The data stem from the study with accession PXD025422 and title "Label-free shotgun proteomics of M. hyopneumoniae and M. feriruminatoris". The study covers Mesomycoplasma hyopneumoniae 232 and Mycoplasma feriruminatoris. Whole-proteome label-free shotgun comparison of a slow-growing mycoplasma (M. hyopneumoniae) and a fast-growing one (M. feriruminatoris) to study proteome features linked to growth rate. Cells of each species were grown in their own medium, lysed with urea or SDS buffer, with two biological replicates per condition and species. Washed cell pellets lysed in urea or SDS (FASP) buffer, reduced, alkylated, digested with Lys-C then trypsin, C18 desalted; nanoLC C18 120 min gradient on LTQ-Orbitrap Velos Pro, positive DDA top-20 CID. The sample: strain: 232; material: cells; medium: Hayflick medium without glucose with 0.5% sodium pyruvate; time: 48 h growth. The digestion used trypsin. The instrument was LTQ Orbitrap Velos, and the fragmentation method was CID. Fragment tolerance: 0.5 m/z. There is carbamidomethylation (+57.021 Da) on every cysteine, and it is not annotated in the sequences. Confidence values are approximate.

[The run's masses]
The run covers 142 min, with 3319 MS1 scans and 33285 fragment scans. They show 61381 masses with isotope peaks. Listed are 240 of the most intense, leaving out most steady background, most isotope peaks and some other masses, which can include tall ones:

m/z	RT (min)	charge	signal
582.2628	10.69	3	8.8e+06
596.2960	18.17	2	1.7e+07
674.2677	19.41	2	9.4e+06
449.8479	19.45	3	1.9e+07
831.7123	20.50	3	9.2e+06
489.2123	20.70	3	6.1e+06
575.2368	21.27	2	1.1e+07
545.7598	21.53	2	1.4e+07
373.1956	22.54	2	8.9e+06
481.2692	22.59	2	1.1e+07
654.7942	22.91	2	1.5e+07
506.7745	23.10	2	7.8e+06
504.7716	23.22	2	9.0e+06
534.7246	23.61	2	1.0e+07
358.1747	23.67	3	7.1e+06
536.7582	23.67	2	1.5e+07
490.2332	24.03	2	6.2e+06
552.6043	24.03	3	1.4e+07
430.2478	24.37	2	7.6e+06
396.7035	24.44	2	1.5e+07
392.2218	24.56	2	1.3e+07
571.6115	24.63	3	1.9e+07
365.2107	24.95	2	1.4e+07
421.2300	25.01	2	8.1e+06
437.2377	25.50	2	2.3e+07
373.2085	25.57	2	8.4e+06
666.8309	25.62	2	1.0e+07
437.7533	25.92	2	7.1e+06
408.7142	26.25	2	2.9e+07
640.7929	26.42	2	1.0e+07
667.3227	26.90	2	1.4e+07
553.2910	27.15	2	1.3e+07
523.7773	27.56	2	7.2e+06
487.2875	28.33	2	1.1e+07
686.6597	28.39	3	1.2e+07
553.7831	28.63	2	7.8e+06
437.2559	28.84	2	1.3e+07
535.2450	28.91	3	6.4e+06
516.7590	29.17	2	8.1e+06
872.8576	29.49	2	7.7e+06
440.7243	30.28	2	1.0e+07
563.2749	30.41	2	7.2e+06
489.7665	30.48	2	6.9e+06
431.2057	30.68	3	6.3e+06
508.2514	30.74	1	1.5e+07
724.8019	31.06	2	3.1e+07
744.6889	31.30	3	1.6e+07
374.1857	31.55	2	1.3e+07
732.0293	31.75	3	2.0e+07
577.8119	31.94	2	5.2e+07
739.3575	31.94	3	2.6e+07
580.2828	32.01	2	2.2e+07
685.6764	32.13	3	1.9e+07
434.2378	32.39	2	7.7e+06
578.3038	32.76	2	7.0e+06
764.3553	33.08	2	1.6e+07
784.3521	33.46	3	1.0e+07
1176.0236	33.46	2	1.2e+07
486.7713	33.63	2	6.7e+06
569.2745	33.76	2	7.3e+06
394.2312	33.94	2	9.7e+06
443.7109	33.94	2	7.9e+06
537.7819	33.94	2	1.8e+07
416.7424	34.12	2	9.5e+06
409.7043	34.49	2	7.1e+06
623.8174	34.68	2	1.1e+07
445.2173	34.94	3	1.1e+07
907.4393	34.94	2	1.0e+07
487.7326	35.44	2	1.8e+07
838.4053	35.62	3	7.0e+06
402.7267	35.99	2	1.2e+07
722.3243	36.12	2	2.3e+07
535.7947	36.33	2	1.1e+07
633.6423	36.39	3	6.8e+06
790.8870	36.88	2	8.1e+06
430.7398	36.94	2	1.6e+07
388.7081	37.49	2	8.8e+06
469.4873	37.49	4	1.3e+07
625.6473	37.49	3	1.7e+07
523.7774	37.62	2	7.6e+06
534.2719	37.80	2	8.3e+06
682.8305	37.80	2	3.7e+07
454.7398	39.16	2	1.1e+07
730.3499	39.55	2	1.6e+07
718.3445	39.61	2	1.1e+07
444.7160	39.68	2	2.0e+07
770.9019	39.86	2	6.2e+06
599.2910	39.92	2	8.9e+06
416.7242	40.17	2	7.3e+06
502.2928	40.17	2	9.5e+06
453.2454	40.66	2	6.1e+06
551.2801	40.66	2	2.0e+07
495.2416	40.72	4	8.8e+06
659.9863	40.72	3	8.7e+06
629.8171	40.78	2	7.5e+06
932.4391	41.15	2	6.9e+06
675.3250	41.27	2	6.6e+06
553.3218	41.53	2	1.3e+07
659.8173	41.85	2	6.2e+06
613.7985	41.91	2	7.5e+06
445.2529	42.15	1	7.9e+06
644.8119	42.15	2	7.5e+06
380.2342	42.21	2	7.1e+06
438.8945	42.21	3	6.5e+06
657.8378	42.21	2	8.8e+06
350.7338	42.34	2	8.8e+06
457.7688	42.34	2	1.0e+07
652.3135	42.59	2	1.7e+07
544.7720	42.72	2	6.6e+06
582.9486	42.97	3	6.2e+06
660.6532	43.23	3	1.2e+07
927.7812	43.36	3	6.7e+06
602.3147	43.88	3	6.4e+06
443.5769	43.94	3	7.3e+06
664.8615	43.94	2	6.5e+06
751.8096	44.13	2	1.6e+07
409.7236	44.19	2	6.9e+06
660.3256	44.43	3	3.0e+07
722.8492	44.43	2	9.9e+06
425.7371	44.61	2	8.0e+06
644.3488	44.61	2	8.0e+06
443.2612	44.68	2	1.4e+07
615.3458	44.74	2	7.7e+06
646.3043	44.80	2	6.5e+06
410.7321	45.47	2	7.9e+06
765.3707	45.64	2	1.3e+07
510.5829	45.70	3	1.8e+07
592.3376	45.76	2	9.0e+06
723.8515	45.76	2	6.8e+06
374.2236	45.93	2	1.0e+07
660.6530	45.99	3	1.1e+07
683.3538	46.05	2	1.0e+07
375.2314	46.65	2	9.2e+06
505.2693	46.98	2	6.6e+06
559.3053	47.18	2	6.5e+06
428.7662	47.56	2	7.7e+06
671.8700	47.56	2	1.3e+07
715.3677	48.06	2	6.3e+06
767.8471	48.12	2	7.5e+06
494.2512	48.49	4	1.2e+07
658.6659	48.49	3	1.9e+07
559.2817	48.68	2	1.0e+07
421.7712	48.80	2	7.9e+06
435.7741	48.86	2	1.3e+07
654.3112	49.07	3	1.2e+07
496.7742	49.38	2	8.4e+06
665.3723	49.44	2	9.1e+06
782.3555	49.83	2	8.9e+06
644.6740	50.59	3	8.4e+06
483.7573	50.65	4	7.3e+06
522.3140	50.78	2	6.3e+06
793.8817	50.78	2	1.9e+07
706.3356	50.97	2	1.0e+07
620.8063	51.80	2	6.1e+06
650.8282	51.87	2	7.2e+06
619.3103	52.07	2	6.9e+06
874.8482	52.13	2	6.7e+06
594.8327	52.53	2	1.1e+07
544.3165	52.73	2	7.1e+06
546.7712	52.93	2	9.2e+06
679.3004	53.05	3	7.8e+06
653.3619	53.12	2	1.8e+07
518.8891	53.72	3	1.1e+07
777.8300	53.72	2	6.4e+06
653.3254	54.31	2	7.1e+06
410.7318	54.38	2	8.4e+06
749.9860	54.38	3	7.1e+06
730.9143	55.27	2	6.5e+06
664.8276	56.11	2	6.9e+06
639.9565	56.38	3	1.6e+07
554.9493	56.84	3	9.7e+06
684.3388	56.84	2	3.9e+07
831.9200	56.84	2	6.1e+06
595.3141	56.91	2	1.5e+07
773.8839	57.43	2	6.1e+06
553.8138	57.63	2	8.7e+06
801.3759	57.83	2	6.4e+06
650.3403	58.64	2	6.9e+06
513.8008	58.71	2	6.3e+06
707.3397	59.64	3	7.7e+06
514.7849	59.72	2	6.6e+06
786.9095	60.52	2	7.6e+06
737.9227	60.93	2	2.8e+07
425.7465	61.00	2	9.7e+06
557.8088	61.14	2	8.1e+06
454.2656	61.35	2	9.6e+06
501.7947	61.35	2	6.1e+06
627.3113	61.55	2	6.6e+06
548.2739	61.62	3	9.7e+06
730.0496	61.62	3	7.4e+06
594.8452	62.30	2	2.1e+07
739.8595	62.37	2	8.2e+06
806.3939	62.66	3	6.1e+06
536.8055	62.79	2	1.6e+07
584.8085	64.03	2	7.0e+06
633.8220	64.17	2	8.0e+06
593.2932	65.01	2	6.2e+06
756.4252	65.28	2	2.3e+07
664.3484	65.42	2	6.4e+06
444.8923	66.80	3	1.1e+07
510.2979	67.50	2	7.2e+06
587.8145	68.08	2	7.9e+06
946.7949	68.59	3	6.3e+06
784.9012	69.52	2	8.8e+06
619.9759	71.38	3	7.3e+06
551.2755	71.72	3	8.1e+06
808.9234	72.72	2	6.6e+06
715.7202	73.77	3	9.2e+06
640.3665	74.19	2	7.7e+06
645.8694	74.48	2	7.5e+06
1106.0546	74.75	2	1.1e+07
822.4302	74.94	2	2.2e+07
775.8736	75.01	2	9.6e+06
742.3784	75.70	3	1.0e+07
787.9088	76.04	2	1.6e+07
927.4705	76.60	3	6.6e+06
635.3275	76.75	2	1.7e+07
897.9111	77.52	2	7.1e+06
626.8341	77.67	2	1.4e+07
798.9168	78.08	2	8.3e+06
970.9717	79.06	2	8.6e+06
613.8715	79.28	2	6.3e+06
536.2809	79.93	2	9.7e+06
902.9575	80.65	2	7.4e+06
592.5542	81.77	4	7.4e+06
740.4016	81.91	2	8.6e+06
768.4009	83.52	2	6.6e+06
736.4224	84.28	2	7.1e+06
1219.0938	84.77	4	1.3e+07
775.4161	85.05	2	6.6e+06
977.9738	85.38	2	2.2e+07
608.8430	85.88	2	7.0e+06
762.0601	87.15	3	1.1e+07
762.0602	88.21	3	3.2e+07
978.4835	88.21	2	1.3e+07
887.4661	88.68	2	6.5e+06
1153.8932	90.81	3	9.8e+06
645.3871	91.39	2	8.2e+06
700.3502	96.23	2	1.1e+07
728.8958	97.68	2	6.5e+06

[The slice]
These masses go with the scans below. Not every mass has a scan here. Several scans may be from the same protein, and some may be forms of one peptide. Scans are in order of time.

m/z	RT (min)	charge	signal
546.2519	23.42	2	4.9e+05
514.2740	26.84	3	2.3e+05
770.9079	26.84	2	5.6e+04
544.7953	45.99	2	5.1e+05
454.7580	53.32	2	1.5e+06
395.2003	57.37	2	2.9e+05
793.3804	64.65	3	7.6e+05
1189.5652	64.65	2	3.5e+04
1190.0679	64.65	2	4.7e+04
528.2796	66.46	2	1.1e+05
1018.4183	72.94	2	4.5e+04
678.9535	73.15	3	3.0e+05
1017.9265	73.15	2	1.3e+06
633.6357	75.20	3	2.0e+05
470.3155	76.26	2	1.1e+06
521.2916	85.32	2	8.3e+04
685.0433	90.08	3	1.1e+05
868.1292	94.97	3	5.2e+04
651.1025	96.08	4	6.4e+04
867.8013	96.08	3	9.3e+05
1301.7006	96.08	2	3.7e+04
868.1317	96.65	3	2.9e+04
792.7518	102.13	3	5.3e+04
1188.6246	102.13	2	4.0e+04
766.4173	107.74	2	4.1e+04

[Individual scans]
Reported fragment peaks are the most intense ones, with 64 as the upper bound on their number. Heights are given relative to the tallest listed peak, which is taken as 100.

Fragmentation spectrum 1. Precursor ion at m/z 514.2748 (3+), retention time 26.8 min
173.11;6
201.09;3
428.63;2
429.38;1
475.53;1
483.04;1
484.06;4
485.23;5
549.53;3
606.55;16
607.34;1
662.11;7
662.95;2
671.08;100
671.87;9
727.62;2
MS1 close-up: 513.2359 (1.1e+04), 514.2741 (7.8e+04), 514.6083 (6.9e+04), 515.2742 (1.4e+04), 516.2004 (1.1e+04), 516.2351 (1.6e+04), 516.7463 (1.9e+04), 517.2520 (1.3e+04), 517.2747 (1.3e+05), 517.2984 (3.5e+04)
Fragment matches: 173.11 = a2, 201.09 = b2, 428.63 = y7^2+, 485.23 = y12^3+, 549.53 = y9^2+, 606.55 = y10^2+, 671.08 = y11^2+
Candidates, best first: {"SLENIQNQQNKPK": "90%"}

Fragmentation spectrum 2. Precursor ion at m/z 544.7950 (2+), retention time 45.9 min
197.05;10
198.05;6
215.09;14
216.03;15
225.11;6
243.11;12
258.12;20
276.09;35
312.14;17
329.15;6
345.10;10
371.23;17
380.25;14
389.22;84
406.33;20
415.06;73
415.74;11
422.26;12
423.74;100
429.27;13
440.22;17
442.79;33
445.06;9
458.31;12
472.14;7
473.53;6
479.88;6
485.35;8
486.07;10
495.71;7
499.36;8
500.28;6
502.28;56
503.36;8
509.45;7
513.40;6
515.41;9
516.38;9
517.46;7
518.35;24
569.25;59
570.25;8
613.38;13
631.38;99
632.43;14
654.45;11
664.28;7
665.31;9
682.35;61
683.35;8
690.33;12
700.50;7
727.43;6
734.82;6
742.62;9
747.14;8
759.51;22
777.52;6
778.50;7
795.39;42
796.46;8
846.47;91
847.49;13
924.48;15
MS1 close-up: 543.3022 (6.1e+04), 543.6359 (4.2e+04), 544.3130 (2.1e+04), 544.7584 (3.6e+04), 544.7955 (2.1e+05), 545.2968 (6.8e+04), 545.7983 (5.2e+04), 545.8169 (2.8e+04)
Fragment matches: 215.09 = a2, 225.11 = b2-H2O, 243.11 = b2, 258.12 = y2-H2O, 276.09 = y2, 312.14 = b3-H2O, 371.23 = y3-H2O or y6-H2O^2+, 380.25 = y6^2+, 389.22 = y3, 423.74 = y7^2+, 440.22 = b4-H2O, 458.31 = b4, 485.35 = y4-NH3, 502.28 = y4, 503.36 = y4 M+1, 569.25 = b5-H2O, 613.38 = y5-H2O, 631.38 = y5, 632.43 = y5 M+1, 682.35 = b6-H2O, 759.51 = y6, 795.39 = b7-H2O, 846.47 = y7, 847.49 = y7 M+1, 924.48 = b8-H2O
Candidates, best first: {"EISQEIIEK": "99%"}

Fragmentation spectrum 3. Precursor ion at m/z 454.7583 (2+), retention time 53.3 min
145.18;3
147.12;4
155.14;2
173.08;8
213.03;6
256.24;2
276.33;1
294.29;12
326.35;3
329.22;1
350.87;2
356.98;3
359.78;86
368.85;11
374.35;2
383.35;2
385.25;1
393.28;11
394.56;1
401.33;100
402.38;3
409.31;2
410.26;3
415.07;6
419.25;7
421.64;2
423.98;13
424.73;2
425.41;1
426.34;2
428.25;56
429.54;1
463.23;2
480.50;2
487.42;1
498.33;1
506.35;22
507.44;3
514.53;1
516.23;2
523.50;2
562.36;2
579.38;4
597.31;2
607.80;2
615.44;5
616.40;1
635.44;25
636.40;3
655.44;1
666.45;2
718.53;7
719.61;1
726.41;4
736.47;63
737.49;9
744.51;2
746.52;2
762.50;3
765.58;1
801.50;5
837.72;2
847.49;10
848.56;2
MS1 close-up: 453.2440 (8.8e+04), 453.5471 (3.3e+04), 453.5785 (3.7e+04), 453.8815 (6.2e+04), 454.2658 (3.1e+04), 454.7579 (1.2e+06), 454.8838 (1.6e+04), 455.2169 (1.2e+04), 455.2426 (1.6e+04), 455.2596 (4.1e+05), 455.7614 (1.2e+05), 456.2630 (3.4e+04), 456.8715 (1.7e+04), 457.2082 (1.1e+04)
Fragment matches: 145.18 = a2, 147.12 = y1, 155.14 = b2-H2O, 173.08 = b2, 256.24 = b3-H2O, 294.29 = y2, 359.78 = y6-H2O^2+, 368.85 = y6^2+, 393.28 = y3, 419.25 = y7^2+, 506.35 = y4, 507.44 = y4 M+1, 516.23 = b5, 597.31 = b6-H2O, 615.44 = b6, 616.40 = b6 M+1, 635.44 = y5, 636.40 = y5 M+1, 718.53 = y6-H2O, 719.61 = y6-H2O M+1, 736.47 = y6, 737.49 = y6 M+1, 744.51 = b7-H2O, 762.50 = b7
Candidates, best first: {"ATTELVFK": "99%"}

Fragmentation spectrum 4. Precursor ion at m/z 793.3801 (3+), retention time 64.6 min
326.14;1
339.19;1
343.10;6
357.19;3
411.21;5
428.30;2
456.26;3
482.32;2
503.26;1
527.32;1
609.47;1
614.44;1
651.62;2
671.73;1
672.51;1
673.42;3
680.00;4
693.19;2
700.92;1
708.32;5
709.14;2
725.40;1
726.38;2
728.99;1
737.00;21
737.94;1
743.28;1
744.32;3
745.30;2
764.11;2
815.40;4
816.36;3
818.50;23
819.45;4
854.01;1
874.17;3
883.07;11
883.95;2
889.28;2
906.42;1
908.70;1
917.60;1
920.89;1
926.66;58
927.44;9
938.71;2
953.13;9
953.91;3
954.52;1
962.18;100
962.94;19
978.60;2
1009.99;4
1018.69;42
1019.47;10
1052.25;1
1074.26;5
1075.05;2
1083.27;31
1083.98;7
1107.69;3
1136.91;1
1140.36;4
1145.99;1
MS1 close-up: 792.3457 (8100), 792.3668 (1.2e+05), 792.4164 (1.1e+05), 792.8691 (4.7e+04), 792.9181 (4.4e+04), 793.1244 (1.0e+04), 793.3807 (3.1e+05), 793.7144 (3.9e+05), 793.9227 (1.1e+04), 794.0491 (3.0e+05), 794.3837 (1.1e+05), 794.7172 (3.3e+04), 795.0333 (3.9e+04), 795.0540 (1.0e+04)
Fragment matches: 343.10 = b3, 456.26 = b4, 673.42 = y6, 680.00 = y13^2+, 708.32 = y14^2+, 737.00 = y15^2+, 744.32 = y7, 815.40 = y8, 818.50 = y16^2+, 883.07 = y17^2+, 889.28 = b8-NH3, 926.66 = y18^2+, 953.13 = y19-H2O^2+, 962.18 = y19^2+, 978.60 = y9, 1018.69 = y20^2+, 1083.27 = y21^2+
Candidates, best first: {"VNEIASEYGGGGHEYAAGINLEK": "99%"}

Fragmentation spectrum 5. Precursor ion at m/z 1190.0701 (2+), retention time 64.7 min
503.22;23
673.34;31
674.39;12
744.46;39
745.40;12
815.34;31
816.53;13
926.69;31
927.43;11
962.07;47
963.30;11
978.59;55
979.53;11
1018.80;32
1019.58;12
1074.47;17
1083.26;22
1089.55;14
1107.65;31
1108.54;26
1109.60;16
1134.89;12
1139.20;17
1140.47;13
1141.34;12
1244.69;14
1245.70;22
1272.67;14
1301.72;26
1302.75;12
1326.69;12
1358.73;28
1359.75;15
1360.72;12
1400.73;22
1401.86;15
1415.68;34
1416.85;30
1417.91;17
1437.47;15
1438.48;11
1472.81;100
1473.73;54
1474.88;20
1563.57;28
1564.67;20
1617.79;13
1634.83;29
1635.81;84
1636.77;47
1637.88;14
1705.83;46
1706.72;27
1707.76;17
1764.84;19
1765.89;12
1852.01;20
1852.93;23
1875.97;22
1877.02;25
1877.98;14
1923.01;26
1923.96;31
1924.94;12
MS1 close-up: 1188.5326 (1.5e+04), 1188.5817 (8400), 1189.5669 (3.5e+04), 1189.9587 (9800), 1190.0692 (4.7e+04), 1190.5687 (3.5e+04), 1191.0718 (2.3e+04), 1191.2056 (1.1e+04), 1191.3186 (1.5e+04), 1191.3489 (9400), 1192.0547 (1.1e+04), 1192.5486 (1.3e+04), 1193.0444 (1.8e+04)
Fragment matches: 503.22 = y4, 673.34 = y6, 674.39 = y6 M+1, 744.46 = y7, 745.40 = y7 M+1, 815.34 = y8, 816.53 = y8 M+1, 926.69 = y18^2+, 962.07 = y19^2+, 978.59 = y9, 979.53 = y9 M+1, 1018.80 = y20^2+, 1083.26 = y21^2+, 1089.55 = y10-H2O, 1107.65 = y10, 1108.54 = y10 M+1, 1244.69 = y11, 1301.72 = y12, 1302.75 = y12 M+1, 1358.73 = y13, 1359.75 = y13 M+1, 1400.73 = b14, 1401.86 = b14 M+1, 1415.68 = y14, 1416.85 = y14 M+1, 1472.81 = y15, 1473.73 = y15 M+1, 1617.79 = b16-NH3 or y16-H2O, 1634.83 = b16, 1635.81 = y16, 1636.77 = y16 M+1, 1705.83 = b17, 1706.72 = b17 M+1, 1764.84 = y17, 1765.89 = y17 M+1, 1852.01 = y18, 1852.93 = y18 M+1, 1875.97 = b19, 1877.02 = b19 M+1, 1923.01 = y19, 1923.96 = y19 M+1
Candidates, best first: {"VNEIASEYGGGGHEYAAGINLEK selected as M+1": "98%"}

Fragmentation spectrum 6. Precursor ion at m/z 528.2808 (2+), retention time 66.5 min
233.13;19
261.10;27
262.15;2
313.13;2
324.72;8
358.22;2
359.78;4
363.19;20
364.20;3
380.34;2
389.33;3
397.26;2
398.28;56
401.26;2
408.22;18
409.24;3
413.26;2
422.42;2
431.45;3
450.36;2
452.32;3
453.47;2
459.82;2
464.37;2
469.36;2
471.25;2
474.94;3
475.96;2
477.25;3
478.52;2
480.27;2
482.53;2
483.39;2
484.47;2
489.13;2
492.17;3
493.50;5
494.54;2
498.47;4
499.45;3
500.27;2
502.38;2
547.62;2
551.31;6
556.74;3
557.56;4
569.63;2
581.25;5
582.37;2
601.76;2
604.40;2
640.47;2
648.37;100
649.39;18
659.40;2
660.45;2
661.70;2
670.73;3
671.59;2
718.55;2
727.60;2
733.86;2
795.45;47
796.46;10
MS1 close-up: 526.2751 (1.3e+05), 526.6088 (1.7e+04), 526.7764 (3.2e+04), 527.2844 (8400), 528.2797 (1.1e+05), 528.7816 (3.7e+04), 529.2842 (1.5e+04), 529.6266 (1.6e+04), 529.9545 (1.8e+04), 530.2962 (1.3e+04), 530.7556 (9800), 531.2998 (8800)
Fragment matches: 233.13 = a2, 261.10 = b2, 262.15 = y2, 324.72 = y6^2+, 363.19 = y3, 364.20 = y3 M+1, 398.28 = y7^2+, 408.22 = b3, 409.24 = b3 M+1, 477.25 = a4, 551.31 = y5, 648.37 = y6, 649.39 = y6 M+1, 795.45 = y7, 796.46 = y7 M+1
Candidates, best first: {"FLFPSTTSR": "95%"}

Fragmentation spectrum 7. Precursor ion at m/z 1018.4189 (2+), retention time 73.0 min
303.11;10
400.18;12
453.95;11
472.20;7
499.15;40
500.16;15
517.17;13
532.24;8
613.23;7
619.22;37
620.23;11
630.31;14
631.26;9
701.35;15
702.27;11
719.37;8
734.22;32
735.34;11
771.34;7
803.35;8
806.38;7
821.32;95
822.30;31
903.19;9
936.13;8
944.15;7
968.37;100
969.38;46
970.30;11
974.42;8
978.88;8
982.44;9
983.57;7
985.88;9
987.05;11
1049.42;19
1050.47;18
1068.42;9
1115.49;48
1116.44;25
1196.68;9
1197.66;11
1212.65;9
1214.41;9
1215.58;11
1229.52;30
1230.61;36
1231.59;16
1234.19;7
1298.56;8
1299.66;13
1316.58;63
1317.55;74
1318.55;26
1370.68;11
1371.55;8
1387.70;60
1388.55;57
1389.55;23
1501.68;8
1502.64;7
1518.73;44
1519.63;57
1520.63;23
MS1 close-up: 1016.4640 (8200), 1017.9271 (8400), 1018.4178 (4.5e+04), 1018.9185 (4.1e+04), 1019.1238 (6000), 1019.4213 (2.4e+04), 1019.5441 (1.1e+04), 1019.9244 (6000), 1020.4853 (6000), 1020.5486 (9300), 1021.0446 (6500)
Fragment matches: 303.11 = y2, 400.18 = b4-H2O or y3-H2O, 499.15 = b5-H2O, 517.17 = b5, 532.24 = y4, 619.22 = y5, 630.31 = b6-H2O, 701.35 = b7-H2O, 719.37 = b7, 734.22 = y6, 735.34 = y6 M+1, 803.35 = y7-H2O, 806.38 = b8, 821.32 = y7, 822.30 = y7 M+1, 968.37 = y8, 969.38 = y8 M+1, 1068.42 = b10, 1115.49 = y9, 1116.44 = y9 M+1, 1215.58 = b11, 1230.61 = y10, 1231.59 = y10 M+1, 1317.55 = y11, 1318.55 = y11 M+1, 1388.55 = y12, 1389.55 = y12 M+1, 1501.68 = y13-H2O, 1519.63 = y13, 1520.63 = y13 M+1
Candidates, best first: {"ESSNVMASN[+0.9840]FFSDSNDQR": "85%", "ESSNVMASNFFSDSNDQR selected as M+1": "10%"}

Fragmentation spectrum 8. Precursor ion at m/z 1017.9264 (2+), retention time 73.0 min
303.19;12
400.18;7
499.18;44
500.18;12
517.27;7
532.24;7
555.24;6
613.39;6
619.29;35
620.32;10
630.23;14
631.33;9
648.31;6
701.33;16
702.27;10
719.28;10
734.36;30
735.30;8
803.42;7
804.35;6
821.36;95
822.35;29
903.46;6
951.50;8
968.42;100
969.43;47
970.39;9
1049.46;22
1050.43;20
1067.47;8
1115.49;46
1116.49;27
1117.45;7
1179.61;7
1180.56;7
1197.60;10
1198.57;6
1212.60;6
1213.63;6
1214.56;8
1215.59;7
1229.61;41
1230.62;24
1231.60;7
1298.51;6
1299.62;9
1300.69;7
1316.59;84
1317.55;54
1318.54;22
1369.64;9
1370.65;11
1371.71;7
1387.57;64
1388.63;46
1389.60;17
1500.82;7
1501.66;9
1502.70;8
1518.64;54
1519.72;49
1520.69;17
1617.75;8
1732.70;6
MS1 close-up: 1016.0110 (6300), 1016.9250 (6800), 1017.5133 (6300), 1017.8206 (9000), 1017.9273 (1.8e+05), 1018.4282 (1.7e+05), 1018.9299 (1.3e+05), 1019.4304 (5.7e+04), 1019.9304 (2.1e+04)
Against scan 7, the neutral mass is about 0.99 Da lighter. Recurring here: scan 7's b7, y2, y4, y5, y6, y7, y8 and y9.
Fragment matches: 303.19 = y2, 499.18 = b5-H2O, 517.27 = b5, 532.24 = y4, 619.29 = y5, 630.23 = b6-H2O, 648.31 = b6, 701.33 = b7-H2O, 719.28 = b7, 734.36 = y6, 735.30 = y6 M+1, 803.42 = y7-H2O, 821.36 = y7, 822.35 = y7 M+1, 903.46 = b9-NH3, 951.50 = y8-NH3, 968.42 = y8, 969.43 = y8 M+1, 1049.46 = b10-H2O, 1067.47 = b10, 1115.49 = y9, 1116.49 = y9 M+1, 1197.60 = b11-NH3, 1198.57 = b11-NH3 M+1, 1212.60 = y10-NH3, 1214.56 = b11, 1215.59 = b11 M+1, 1229.61 = y10, 1230.62 = y10 M+1, 1298.51 = y11-H2O, 1299.62 = y11-NH3, 1300.69 = y11-NH3 M+1, 1316.59 = y11, 1317.55 = y11 M+1, 1369.64 = y12-H2O, 1370.65 = y12-NH3, 1371.71 = y12-NH3 M+1, 1387.57 = y12, 1388.63 = y12 M+1, 1501.66 = y13-NH3, 1502.70 = y13-NH3 M+1, 1518.64 = y13, 1519.72 = y13 M+1, 1617.75 = y14, 1732.70 = b16
Candidates, best first: {"ESSNVMASNFFSDSNDQR": "99%"}

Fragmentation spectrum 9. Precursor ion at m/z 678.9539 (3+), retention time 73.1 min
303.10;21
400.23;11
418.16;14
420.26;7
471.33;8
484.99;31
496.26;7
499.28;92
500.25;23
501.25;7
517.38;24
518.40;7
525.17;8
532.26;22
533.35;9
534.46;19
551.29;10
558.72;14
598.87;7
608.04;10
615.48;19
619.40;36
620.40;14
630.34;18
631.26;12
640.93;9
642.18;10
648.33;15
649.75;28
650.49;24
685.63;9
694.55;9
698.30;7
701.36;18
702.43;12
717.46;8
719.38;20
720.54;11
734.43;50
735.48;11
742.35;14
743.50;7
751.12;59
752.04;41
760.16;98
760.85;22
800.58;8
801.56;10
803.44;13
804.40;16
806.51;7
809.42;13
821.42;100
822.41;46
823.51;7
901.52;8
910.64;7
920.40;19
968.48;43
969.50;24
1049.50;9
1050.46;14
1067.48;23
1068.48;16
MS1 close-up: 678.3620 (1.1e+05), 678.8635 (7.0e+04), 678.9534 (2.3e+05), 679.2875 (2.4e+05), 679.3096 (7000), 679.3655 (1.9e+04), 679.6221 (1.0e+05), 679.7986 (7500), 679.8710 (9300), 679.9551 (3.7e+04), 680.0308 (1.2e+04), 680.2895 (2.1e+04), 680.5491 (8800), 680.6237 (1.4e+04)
The same neutral mass as scan 8, at another charge and at about the same time. Recurring here: scan 8's b7, b10, y2, y4, y5, y6, y7 and y8.
Fragment matches: 303.10 = y2, 400.23 = b4-H2O or y3-H2O, 418.16 = b4 or y3, 484.99 = y8^2+, 499.28 = b5-H2O, 517.38 = b5, 518.40 = b5 M+1, 532.26 = y4, 533.35 = y4 M+1, 534.46 = b10^2+, 598.87 = b11-H2O^2+, 608.04 = b11^2+, 615.48 = y10^2+, 619.40 = y5, 620.40 = y5 M+1, 630.34 = b6-H2O, 648.33 = b6, 694.55 = y12^2+, 701.36 = b7-H2O, 719.38 = b7, 720.54 = b7 M+1, 734.43 = y6, 735.48 = y6 M+1, 760.16 = y13^2+, 803.44 = y7-H2O, 804.40 = y7-NH3, 806.51 = b8, 809.42 = y14^2+ or b15^2+, 821.42 = y7, 822.41 = y7 M+1, 920.40 = b9, 968.48 = y8, 969.50 = y8 M+1, 1049.50 = b10-H2O, 1067.48 = b10, 1068.48 = b10 M+1
Candidates, best first: {"ESSNVMASNFFSDSNDQR": "99%"}

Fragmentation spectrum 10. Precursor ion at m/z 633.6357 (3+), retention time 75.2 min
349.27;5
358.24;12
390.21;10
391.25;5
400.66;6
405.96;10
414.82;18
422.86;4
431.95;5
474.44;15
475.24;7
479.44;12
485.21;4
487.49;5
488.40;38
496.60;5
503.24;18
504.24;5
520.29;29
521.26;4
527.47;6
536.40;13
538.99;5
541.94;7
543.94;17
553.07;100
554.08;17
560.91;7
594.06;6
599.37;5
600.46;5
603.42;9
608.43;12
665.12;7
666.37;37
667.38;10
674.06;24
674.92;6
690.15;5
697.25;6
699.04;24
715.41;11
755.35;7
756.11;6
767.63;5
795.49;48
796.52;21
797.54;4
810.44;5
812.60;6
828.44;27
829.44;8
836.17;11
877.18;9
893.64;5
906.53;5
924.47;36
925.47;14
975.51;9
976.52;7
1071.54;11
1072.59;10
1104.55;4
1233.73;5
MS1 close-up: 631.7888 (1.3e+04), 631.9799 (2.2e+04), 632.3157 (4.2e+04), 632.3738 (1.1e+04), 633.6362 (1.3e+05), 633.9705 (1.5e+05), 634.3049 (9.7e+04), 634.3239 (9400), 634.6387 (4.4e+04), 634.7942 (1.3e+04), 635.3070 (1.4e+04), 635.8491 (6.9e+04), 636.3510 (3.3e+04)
Fragment matches: 358.24 = b6^2+, 390.21 = y3, 405.96 = b7-H2O^2+ or b10-H2O^3+, 414.82 = b7^2+, 479.44 = b8-H2O^2+, 485.21 = b4-H2O, 488.40 = b8^2+, 503.24 = b4, 504.24 = b4 M+1, 536.40 = y8^2+, 543.94 = b9-H2O^2+, 553.07 = b9^2+, 608.43 = b10-H2O^2+, 666.37 = y5, 667.38 = y5 M+1, 674.06 = b11^2+, 697.25 = b6-H2O, 699.04 = y11^2+, 715.41 = b6, 755.35 = b12^2+, 767.63 = y12^2+, 795.49 = y6, 796.52 = y6 M+1, 810.44 = b7-H2O, 812.60 = b13^2+, 828.44 = b7, 829.44 = b7 M+1, 836.17 = y13^2+, 877.18 = b14^2+, 893.64 = y14^2+, 924.47 = y7, 925.47 = y7 M+1, 975.51 = b8, 976.52 = b8 M+1, 1071.54 = y8, 1072.59 = y8 M+1, 1104.55 = b9, 1233.73 = b10
Candidates, best first: {"IDHHPDIFEEIYNEK": "99%"}

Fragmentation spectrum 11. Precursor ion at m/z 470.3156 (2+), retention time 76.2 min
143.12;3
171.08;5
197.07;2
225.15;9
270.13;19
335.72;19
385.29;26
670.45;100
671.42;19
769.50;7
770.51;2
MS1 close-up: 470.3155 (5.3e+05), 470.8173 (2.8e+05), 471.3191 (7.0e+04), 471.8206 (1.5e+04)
Fragment matches: 143.12 = a2, 171.08 = b2, 270.13 = b3, 335.72 = y6^2+, 385.29 = y7^2+, 670.45 = y6, 671.42 = y6 M+1, 769.50 = y7, 770.51 = y7 M+1
Candidates, best first: {"GLVPIVTLK": "90%"}

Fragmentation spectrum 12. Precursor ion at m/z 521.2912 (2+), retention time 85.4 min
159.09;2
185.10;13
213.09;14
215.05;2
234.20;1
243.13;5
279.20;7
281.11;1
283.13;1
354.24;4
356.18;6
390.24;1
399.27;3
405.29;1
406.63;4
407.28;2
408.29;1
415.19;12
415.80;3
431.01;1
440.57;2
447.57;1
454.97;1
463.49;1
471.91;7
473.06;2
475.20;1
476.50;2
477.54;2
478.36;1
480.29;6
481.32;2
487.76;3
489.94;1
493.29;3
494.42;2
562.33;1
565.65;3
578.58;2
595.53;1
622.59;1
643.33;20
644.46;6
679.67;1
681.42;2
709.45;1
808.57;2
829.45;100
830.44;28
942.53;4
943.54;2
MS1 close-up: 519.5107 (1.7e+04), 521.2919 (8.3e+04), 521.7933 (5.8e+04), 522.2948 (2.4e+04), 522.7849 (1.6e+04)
Fragment matches: 159.09 = imm(W), 185.10 = a2, 213.09 = b2, 399.27 = b3, 415.19 = y6^2+, 471.91 = y7^2+, 480.29 = y4, 481.32 = y4 M+1, 643.33 = y5, 644.46 = y5 M+1, 829.45 = y6, 830.44 = y6 M+1, 942.53 = y7, 943.54 = y7 M+1
Candidates, best first: {"VLWYFVSK": "99%"}

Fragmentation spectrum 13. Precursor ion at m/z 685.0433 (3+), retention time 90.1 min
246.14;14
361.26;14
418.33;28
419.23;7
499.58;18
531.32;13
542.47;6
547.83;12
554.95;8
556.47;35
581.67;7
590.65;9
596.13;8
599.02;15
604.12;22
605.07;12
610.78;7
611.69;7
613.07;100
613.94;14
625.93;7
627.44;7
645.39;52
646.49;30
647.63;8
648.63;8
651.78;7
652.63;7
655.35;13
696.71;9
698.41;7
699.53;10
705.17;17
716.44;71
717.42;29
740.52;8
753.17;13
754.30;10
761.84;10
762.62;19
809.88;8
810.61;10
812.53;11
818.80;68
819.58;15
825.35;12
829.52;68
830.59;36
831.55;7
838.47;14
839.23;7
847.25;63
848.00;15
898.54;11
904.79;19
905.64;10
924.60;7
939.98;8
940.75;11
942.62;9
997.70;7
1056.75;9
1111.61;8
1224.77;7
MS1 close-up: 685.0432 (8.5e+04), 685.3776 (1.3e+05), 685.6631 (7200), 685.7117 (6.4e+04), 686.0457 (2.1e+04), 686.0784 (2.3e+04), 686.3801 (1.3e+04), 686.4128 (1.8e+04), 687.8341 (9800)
Fragment matches: 246.14 = y2, 361.26 = y3, 418.33 = y4, 419.23 = y4 M+1, 499.58 = b9^2+, 531.32 = y5, 556.47 = b10^2+, 604.12 = b11-H2O^2+, 613.07 = b11^2+, 645.39 = y6, 648.63 = y13-H2O^2+, 698.41 = y7-H2O, 705.17 = b13^2+ or y14-H2O^2+, 716.44 = y7, 717.42 = y7 M+1, 740.52 = b6, 753.17 = b14-H2O^2+, 761.84 = b14^2+, 812.53 = y8-NH3, 818.80 = b15^2+, 829.52 = y8, 830.59 = y8 M+1, 847.25 = b16^2+, 898.54 = b8, 904.79 = b17^2+, 924.60 = y9-H2O, 939.98 = b18^2+, 942.62 = y9, 997.70 = b9, 1056.75 = y10, 1111.61 = b10, 1224.77 = b11
Candidates, best first: {"LRNDQLSAVNILANIGDAR": "99%"}

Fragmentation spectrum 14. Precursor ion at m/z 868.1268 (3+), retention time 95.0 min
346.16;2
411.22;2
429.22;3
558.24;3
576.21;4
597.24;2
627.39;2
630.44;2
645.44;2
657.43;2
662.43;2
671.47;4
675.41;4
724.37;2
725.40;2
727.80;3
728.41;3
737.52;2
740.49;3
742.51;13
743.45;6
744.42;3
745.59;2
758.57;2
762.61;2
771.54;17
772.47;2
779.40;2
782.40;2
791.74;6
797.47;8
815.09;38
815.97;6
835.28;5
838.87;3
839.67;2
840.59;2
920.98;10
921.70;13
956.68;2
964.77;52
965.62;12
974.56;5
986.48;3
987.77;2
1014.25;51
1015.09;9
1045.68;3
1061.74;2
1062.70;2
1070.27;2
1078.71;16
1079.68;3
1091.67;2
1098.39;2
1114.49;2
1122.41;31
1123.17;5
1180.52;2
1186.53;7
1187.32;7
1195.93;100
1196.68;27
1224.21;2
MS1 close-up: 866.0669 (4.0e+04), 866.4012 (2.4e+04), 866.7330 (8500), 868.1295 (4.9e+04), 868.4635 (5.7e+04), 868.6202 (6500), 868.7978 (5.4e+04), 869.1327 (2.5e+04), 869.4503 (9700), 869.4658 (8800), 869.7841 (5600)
Fragment matches: 558.24 = b5-H2O, 576.21 = b5, 657.43 = b6-H2O, 671.47 = y11^2+, 675.41 = b6, 725.40 = y6-NH3, 742.51 = y6, 743.45 = y6 M+1, 771.54 = y13^2+, 797.47 = y21^3+, 815.09 = y14^2+, 920.98 = y16^2+, 964.77 = y17^2+, 974.56 = b9, 1014.25 = y18^2+, 1061.74 = b10, 1062.70 = b10 M+1, 1078.71 = y19^2+, 1122.41 = y20^2+, 1195.93 = y21^2+
Candidates, best first: {"VIFSEVSLVSSLENIQN[+0.9840]QQNKPK": "45%", "VIFSEVSLVSSLENIQNQQN[+0.9840]KPK": "25%", "VIFSEVSLVSSLENIQNQQ[+0.9840]NKPK": "10%", "VIFSEVSLVSSLENIQNQ[+0.9840]QNKPK": "10%"}

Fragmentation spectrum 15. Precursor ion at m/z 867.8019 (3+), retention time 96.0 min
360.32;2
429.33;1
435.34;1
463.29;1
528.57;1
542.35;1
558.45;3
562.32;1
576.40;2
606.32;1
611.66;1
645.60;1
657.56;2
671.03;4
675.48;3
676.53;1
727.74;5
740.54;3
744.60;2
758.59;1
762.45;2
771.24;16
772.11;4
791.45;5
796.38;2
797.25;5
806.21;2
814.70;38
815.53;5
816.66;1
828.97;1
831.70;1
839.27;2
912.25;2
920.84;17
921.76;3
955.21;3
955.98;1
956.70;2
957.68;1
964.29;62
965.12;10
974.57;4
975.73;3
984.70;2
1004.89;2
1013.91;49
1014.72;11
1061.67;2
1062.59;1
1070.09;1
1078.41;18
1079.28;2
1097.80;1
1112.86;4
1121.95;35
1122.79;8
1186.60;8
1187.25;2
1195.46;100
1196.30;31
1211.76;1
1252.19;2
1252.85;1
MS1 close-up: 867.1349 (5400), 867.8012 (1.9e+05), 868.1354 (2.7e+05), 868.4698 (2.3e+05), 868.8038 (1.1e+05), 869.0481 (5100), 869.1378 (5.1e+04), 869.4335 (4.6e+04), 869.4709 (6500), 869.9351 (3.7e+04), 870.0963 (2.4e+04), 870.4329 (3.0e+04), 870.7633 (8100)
Fragment matches: 576.40 = b5, 671.03 = y11^2+, 675.48 = b6, 676.53 = b6 M+1, 727.74 = y12^2+, 762.45 = b7, 771.24 = y13^2+, 797.25 = y21^3+, 814.70 = y14^2+, 920.84 = y16^2+, 955.21 = y17-H2O^2+, 964.29 = y17^2+, 974.57 = b9, 975.73 = b9 M+1, 984.70 = y8, 1013.91 = y18^2+, 1078.41 = y19^2+, 1121.95 = y20^2+, 1195.46 = y21^2+
Candidates, best first: {"VIFSEVSLVSSLENIQNQQNKPK": "99%"}

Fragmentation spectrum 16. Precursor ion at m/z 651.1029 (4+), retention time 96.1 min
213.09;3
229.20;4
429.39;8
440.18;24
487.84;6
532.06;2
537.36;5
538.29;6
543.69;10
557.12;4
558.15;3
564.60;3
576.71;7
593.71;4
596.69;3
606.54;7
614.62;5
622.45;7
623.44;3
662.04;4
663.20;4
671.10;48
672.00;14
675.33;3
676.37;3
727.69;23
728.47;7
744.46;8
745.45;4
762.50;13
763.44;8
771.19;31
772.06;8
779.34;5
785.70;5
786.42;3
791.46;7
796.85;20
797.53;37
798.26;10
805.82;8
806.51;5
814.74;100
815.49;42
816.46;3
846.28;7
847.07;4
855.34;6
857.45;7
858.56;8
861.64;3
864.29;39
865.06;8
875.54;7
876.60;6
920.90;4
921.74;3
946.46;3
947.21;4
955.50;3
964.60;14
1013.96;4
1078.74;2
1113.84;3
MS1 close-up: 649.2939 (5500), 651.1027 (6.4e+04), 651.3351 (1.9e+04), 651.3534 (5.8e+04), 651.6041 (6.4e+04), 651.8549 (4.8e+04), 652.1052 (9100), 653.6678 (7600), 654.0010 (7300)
The same neutral mass as scan 15, in a different charge state and at about the same time. Recurring here: that scan's b6, b7, y11^2+, y12^2+, y13^2+, y14^2+ and y21^3+.
Fragment matches: 213.09 = b2, 543.69 = y14^3+, 671.10 = y11^2+, 675.33 = b6, 727.69 = y12^2+, 762.50 = b7, 763.44 = b7 M+1, 771.19 = y13^2+, 797.53 = y21^3+, 814.74 = y14^2+, 857.45 = b8-H2O, 864.29 = y15^2+, 875.54 = b8
Candidates, best first: {"VIFSEVSLVSSLENIQNQQNKPK": "99%"}

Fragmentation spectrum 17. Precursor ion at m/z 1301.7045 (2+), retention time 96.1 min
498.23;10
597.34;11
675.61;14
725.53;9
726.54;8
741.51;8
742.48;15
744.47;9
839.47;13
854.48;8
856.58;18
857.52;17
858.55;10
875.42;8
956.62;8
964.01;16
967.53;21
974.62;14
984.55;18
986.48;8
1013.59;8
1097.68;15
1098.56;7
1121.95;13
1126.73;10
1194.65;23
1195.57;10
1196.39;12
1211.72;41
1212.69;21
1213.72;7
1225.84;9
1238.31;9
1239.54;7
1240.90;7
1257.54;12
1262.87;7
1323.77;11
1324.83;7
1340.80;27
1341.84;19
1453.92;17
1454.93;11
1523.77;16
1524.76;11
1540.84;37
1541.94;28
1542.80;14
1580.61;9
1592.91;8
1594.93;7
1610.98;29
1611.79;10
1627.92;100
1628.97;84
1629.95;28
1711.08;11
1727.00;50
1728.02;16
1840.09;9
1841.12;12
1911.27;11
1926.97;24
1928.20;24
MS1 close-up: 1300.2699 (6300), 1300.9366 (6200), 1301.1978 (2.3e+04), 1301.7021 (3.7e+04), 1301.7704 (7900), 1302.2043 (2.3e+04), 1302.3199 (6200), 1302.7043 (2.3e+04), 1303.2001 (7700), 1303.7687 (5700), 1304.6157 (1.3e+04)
Fragment matches: 725.53 = y6-NH3, 742.48 = y6, 744.47 = b7-H2O, 839.47 = y7-NH3, 856.58 = y7, 875.42 = b8, 956.62 = b9-H2O, 964.01 = y17^2+, 967.53 = y8-NH3, 974.62 = b9, 984.55 = y8, 1013.59 = y18^2+, 1097.68 = y9, 1098.56 = y9 M+1, 1121.95 = y20^2+, 1194.65 = y10-NH3, 1195.57 = y10-NH3 M+1, 1211.72 = y10, 1212.69 = y10 M+1, 1323.77 = y11-NH3, 1324.83 = y11-NH3 M+1, 1340.80 = y11, 1341.84 = y11 M+1, 1453.92 = y12, 1454.93 = y12 M+1, 1523.77 = y13-NH3, 1524.76 = y13-NH3 M+1, 1540.84 = y13, 1541.94 = y13 M+1, 1627.92 = y14, 1628.97 = y14 M+1, 1727.00 = y15, 1840.09 = y16, 1841.12 = y16 M+1, 1926.97 = y17
Candidates, best first: {"VIFSEVSLVSSLENIQNQQNKPK selected as M+1": "95%"}

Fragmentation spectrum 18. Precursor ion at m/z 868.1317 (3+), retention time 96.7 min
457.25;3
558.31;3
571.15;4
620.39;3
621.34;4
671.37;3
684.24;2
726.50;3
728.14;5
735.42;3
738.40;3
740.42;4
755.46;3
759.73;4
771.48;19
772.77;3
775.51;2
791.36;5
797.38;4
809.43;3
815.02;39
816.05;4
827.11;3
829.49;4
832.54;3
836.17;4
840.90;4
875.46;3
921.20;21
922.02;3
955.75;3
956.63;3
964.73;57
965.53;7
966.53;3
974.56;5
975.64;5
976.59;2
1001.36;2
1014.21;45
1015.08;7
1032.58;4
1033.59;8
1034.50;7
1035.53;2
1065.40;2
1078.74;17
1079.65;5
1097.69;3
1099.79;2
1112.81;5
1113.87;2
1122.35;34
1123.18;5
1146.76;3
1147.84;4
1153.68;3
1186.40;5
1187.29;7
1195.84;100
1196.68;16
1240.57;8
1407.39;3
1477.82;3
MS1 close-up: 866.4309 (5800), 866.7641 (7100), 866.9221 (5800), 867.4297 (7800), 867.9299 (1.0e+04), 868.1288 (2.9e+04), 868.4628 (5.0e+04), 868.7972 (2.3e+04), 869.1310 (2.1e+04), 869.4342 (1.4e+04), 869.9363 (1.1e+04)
Relative to scan 15, this peptide measures about 0.99 Da heavier. The peaks in common include scan 15's y13^2+, y14^2+, y16^2+, y17^2+, y18^2+, y19^2+, y20^2+ and y21^2+.
Fragment matches: 558.31 = b5-H2O, 671.37 = y11^2+, 771.48 = y13^2+, 815.02 = y14^2+, 875.46 = b8, 921.20 = y16^2+, 964.73 = y17^2+, 974.56 = b9, 1014.21 = y18^2+, 1033.59 = a10, 1078.74 = y19^2+, 1097.69 = y9, 1122.35 = y20^2+, 1195.84 = y21^2+
Candidates, best first: {"VIFSEVSLVSSLEN[+0.9840]IQNQQNKPK": "50%", "VIFSEVSLVSSLENIQNQQN[+0.9840]KPK": "15%", "VIFSEVSLVSSLENIQN[+0.9840]QQNKPK": "10%", "VIFSEVSLVSSLENIQNQQ[+0.9840]NKPK": "5%"}

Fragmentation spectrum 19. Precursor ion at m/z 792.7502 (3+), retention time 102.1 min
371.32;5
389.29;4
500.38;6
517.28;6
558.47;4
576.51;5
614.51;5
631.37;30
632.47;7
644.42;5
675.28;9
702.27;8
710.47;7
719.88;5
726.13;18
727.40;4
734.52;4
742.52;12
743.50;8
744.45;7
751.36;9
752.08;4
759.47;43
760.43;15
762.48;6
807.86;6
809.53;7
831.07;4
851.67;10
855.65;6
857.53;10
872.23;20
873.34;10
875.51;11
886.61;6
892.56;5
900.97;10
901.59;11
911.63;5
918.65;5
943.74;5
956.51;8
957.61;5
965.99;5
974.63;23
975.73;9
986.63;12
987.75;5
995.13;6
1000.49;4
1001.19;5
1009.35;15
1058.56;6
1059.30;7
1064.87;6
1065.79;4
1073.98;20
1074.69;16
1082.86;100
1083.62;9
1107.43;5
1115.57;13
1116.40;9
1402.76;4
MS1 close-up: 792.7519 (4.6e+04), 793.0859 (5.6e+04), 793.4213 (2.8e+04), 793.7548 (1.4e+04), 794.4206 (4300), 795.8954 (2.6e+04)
Compared with scan 16, the neutral mass is about 225.15 Da lighter. Recurring here: that scan's b6, b7 and b8. Moved by the same mass, divided by the ion's charge: scan 16's y15^2+ to 751.36 (y13^2+ here).
Fragment matches: 389.29 = y3, 500.38 = y4-NH3, 517.28 = y4, 631.37 = y5, 632.47 = y5 M+1, 675.28 = b6, 742.52 = y13-H2O^2+ or y6-NH3, 751.36 = y13^2+, 759.47 = y6, 760.43 = y6 M+1, 762.48 = b7, 809.53 = b15^2+, 851.67 = y15^2+, 857.53 = b8-H2O, 875.51 = b8, 900.97 = y16^2+, 956.51 = b9-H2O or y17-H2O^2+, 974.63 = b9, 975.73 = b9 M+1, 986.63 = y8, 987.75 = y8 M+1, 1009.35 = y18^2+, 1058.56 = b19^2+, 1082.86 = y19^2+, 1115.57 = y9, 1116.40 = y9 M+1, 1402.76 = y12
Candidates, best first: {"VIFSEVSLVSSLENIQNQQNK": "99%"}

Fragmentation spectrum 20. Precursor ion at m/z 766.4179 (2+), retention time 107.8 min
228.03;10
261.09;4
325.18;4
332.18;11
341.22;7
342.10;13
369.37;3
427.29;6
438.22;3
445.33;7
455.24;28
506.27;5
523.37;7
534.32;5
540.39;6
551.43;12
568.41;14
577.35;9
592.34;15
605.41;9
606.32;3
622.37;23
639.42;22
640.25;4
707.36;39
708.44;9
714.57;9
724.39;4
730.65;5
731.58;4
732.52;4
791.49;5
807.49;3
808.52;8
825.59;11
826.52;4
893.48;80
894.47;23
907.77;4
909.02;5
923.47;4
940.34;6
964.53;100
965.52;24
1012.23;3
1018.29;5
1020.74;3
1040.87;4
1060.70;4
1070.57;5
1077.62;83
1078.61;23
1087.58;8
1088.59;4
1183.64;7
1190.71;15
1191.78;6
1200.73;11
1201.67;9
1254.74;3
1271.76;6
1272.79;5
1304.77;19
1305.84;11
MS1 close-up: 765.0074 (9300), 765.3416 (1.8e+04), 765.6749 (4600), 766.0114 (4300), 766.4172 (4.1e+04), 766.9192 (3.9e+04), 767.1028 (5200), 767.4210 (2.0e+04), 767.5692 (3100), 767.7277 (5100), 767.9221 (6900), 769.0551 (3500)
Fragment matches: 228.03 = b2, 261.09 = y2, 325.18 = b3-NH3, 332.18 = y3, 342.10 = b3, 438.22 = b4-NH3, 445.33 = y4, 455.24 = b4, 540.39 = a5, 551.43 = b5-NH3, 568.41 = b5, 592.34 = y5, 622.37 = b6-NH3, 639.42 = b6, 640.25 = b6 M+1, 707.36 = y6, 708.44 = y6 M+1, 807.49 = b7-H2O, 808.52 = b7-NH3, 825.59 = b7, 826.52 = b7 M+1, 893.48 = y7, 894.47 = y7 M+1, 923.47 = b8-NH3, 964.53 = y8, 965.52 = y8 M+1, 1070.57 = b9-NH3, 1077.62 = y9, 1078.61 = y9 M+1, 1087.58 = b9, 1088.59 = b9 M+1, 1183.64 = b10-NH3, 1190.71 = y10, 1191.78 = y10 M+1, 1200.73 = b10, 1201.67 = b10 M+1, 1254.74 = b11-NH3, 1271.76 = b11, 1272.79 = b11 M+1, 1304.77 = y11, 1305.84 = y11 M+1
Candidates, best first: {"NLNILAWDFIANK": "99%"}

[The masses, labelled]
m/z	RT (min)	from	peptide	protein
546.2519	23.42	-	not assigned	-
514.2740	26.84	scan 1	SLENIQNQQNKPK	mhp481
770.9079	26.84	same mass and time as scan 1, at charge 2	SLENIQNQQNKPK	mhp481
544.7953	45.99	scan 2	EISQEIIEK	mhp005
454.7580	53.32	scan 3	ATTELVFK	mhp481
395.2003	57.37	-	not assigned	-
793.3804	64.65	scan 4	VNEIASEYGGGGHEYAAGINLEK	mhp005
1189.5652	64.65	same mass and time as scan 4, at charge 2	VNEIASEYGGGGHEYAAGINLEK	mhp005
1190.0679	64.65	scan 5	VNEIASEYGGGGHEYAAGINLEK selected as M+1	mhp005
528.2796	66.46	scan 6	FLFPSTTSR	mhp005
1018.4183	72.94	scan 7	ESSNVMASN[+0.9840]FFSDSNDQR	mhp481
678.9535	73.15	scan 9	ESSNVMASNFFSDSNDQR	mhp481
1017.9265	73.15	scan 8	ESSNVMASNFFSDSNDQR	mhp481
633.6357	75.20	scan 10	IDHHPDIFEEIYNEK	mhp005
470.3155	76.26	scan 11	GLVPIVTLK	mhp481
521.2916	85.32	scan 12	VLWYFVSK	mhp005
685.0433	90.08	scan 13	LRNDQLSAVNILANIGDAR	mhp005
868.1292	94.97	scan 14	VIFSEVSLVSSLENIQN[+0.9840]QQNKPK (site uncertain)	mhp481
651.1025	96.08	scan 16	VIFSEVSLVSSLENIQNQQNKPK	mhp481
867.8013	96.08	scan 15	VIFSEVSLVSSLENIQNQQNKPK	mhp481
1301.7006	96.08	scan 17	VIFSEVSLVSSLENIQNQQNKPK selected as M+1	mhp481
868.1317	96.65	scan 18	VIFSEVSLVSSLEN[+0.9840]IQNQQNKPK (site uncertain)	mhp481
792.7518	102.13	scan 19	VIFSEVSLVSSLENIQNQQNK	mhp481
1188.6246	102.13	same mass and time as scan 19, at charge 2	VIFSEVSLVSSLENIQNQQNK	mhp481
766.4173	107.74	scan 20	NLNILAWDFIANK	mhp481

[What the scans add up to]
- Scans 1, 3, 7, 8, 9, 11, 14, 15, 16, 17, 18, 19 and 20: 7 peptides of DUF2714 domain-containing protein (mhp481, Q600H4, Mesomycoplasma hyopneumoniae). These scans cover residues 71-78, 94-120, 127-139 and 162-184 of its 186 residues.
- Scans 2, 4, 5, 6, 10, 12 and 13: 6 peptides of Uncharacterized protein (mhp005, Q602E5, Mesomycoplasma hyopneumoniae). These scans cover residues 112-126, 169-177, 223-230, 238-256, 279-301 and 307-315 of its 327 residues.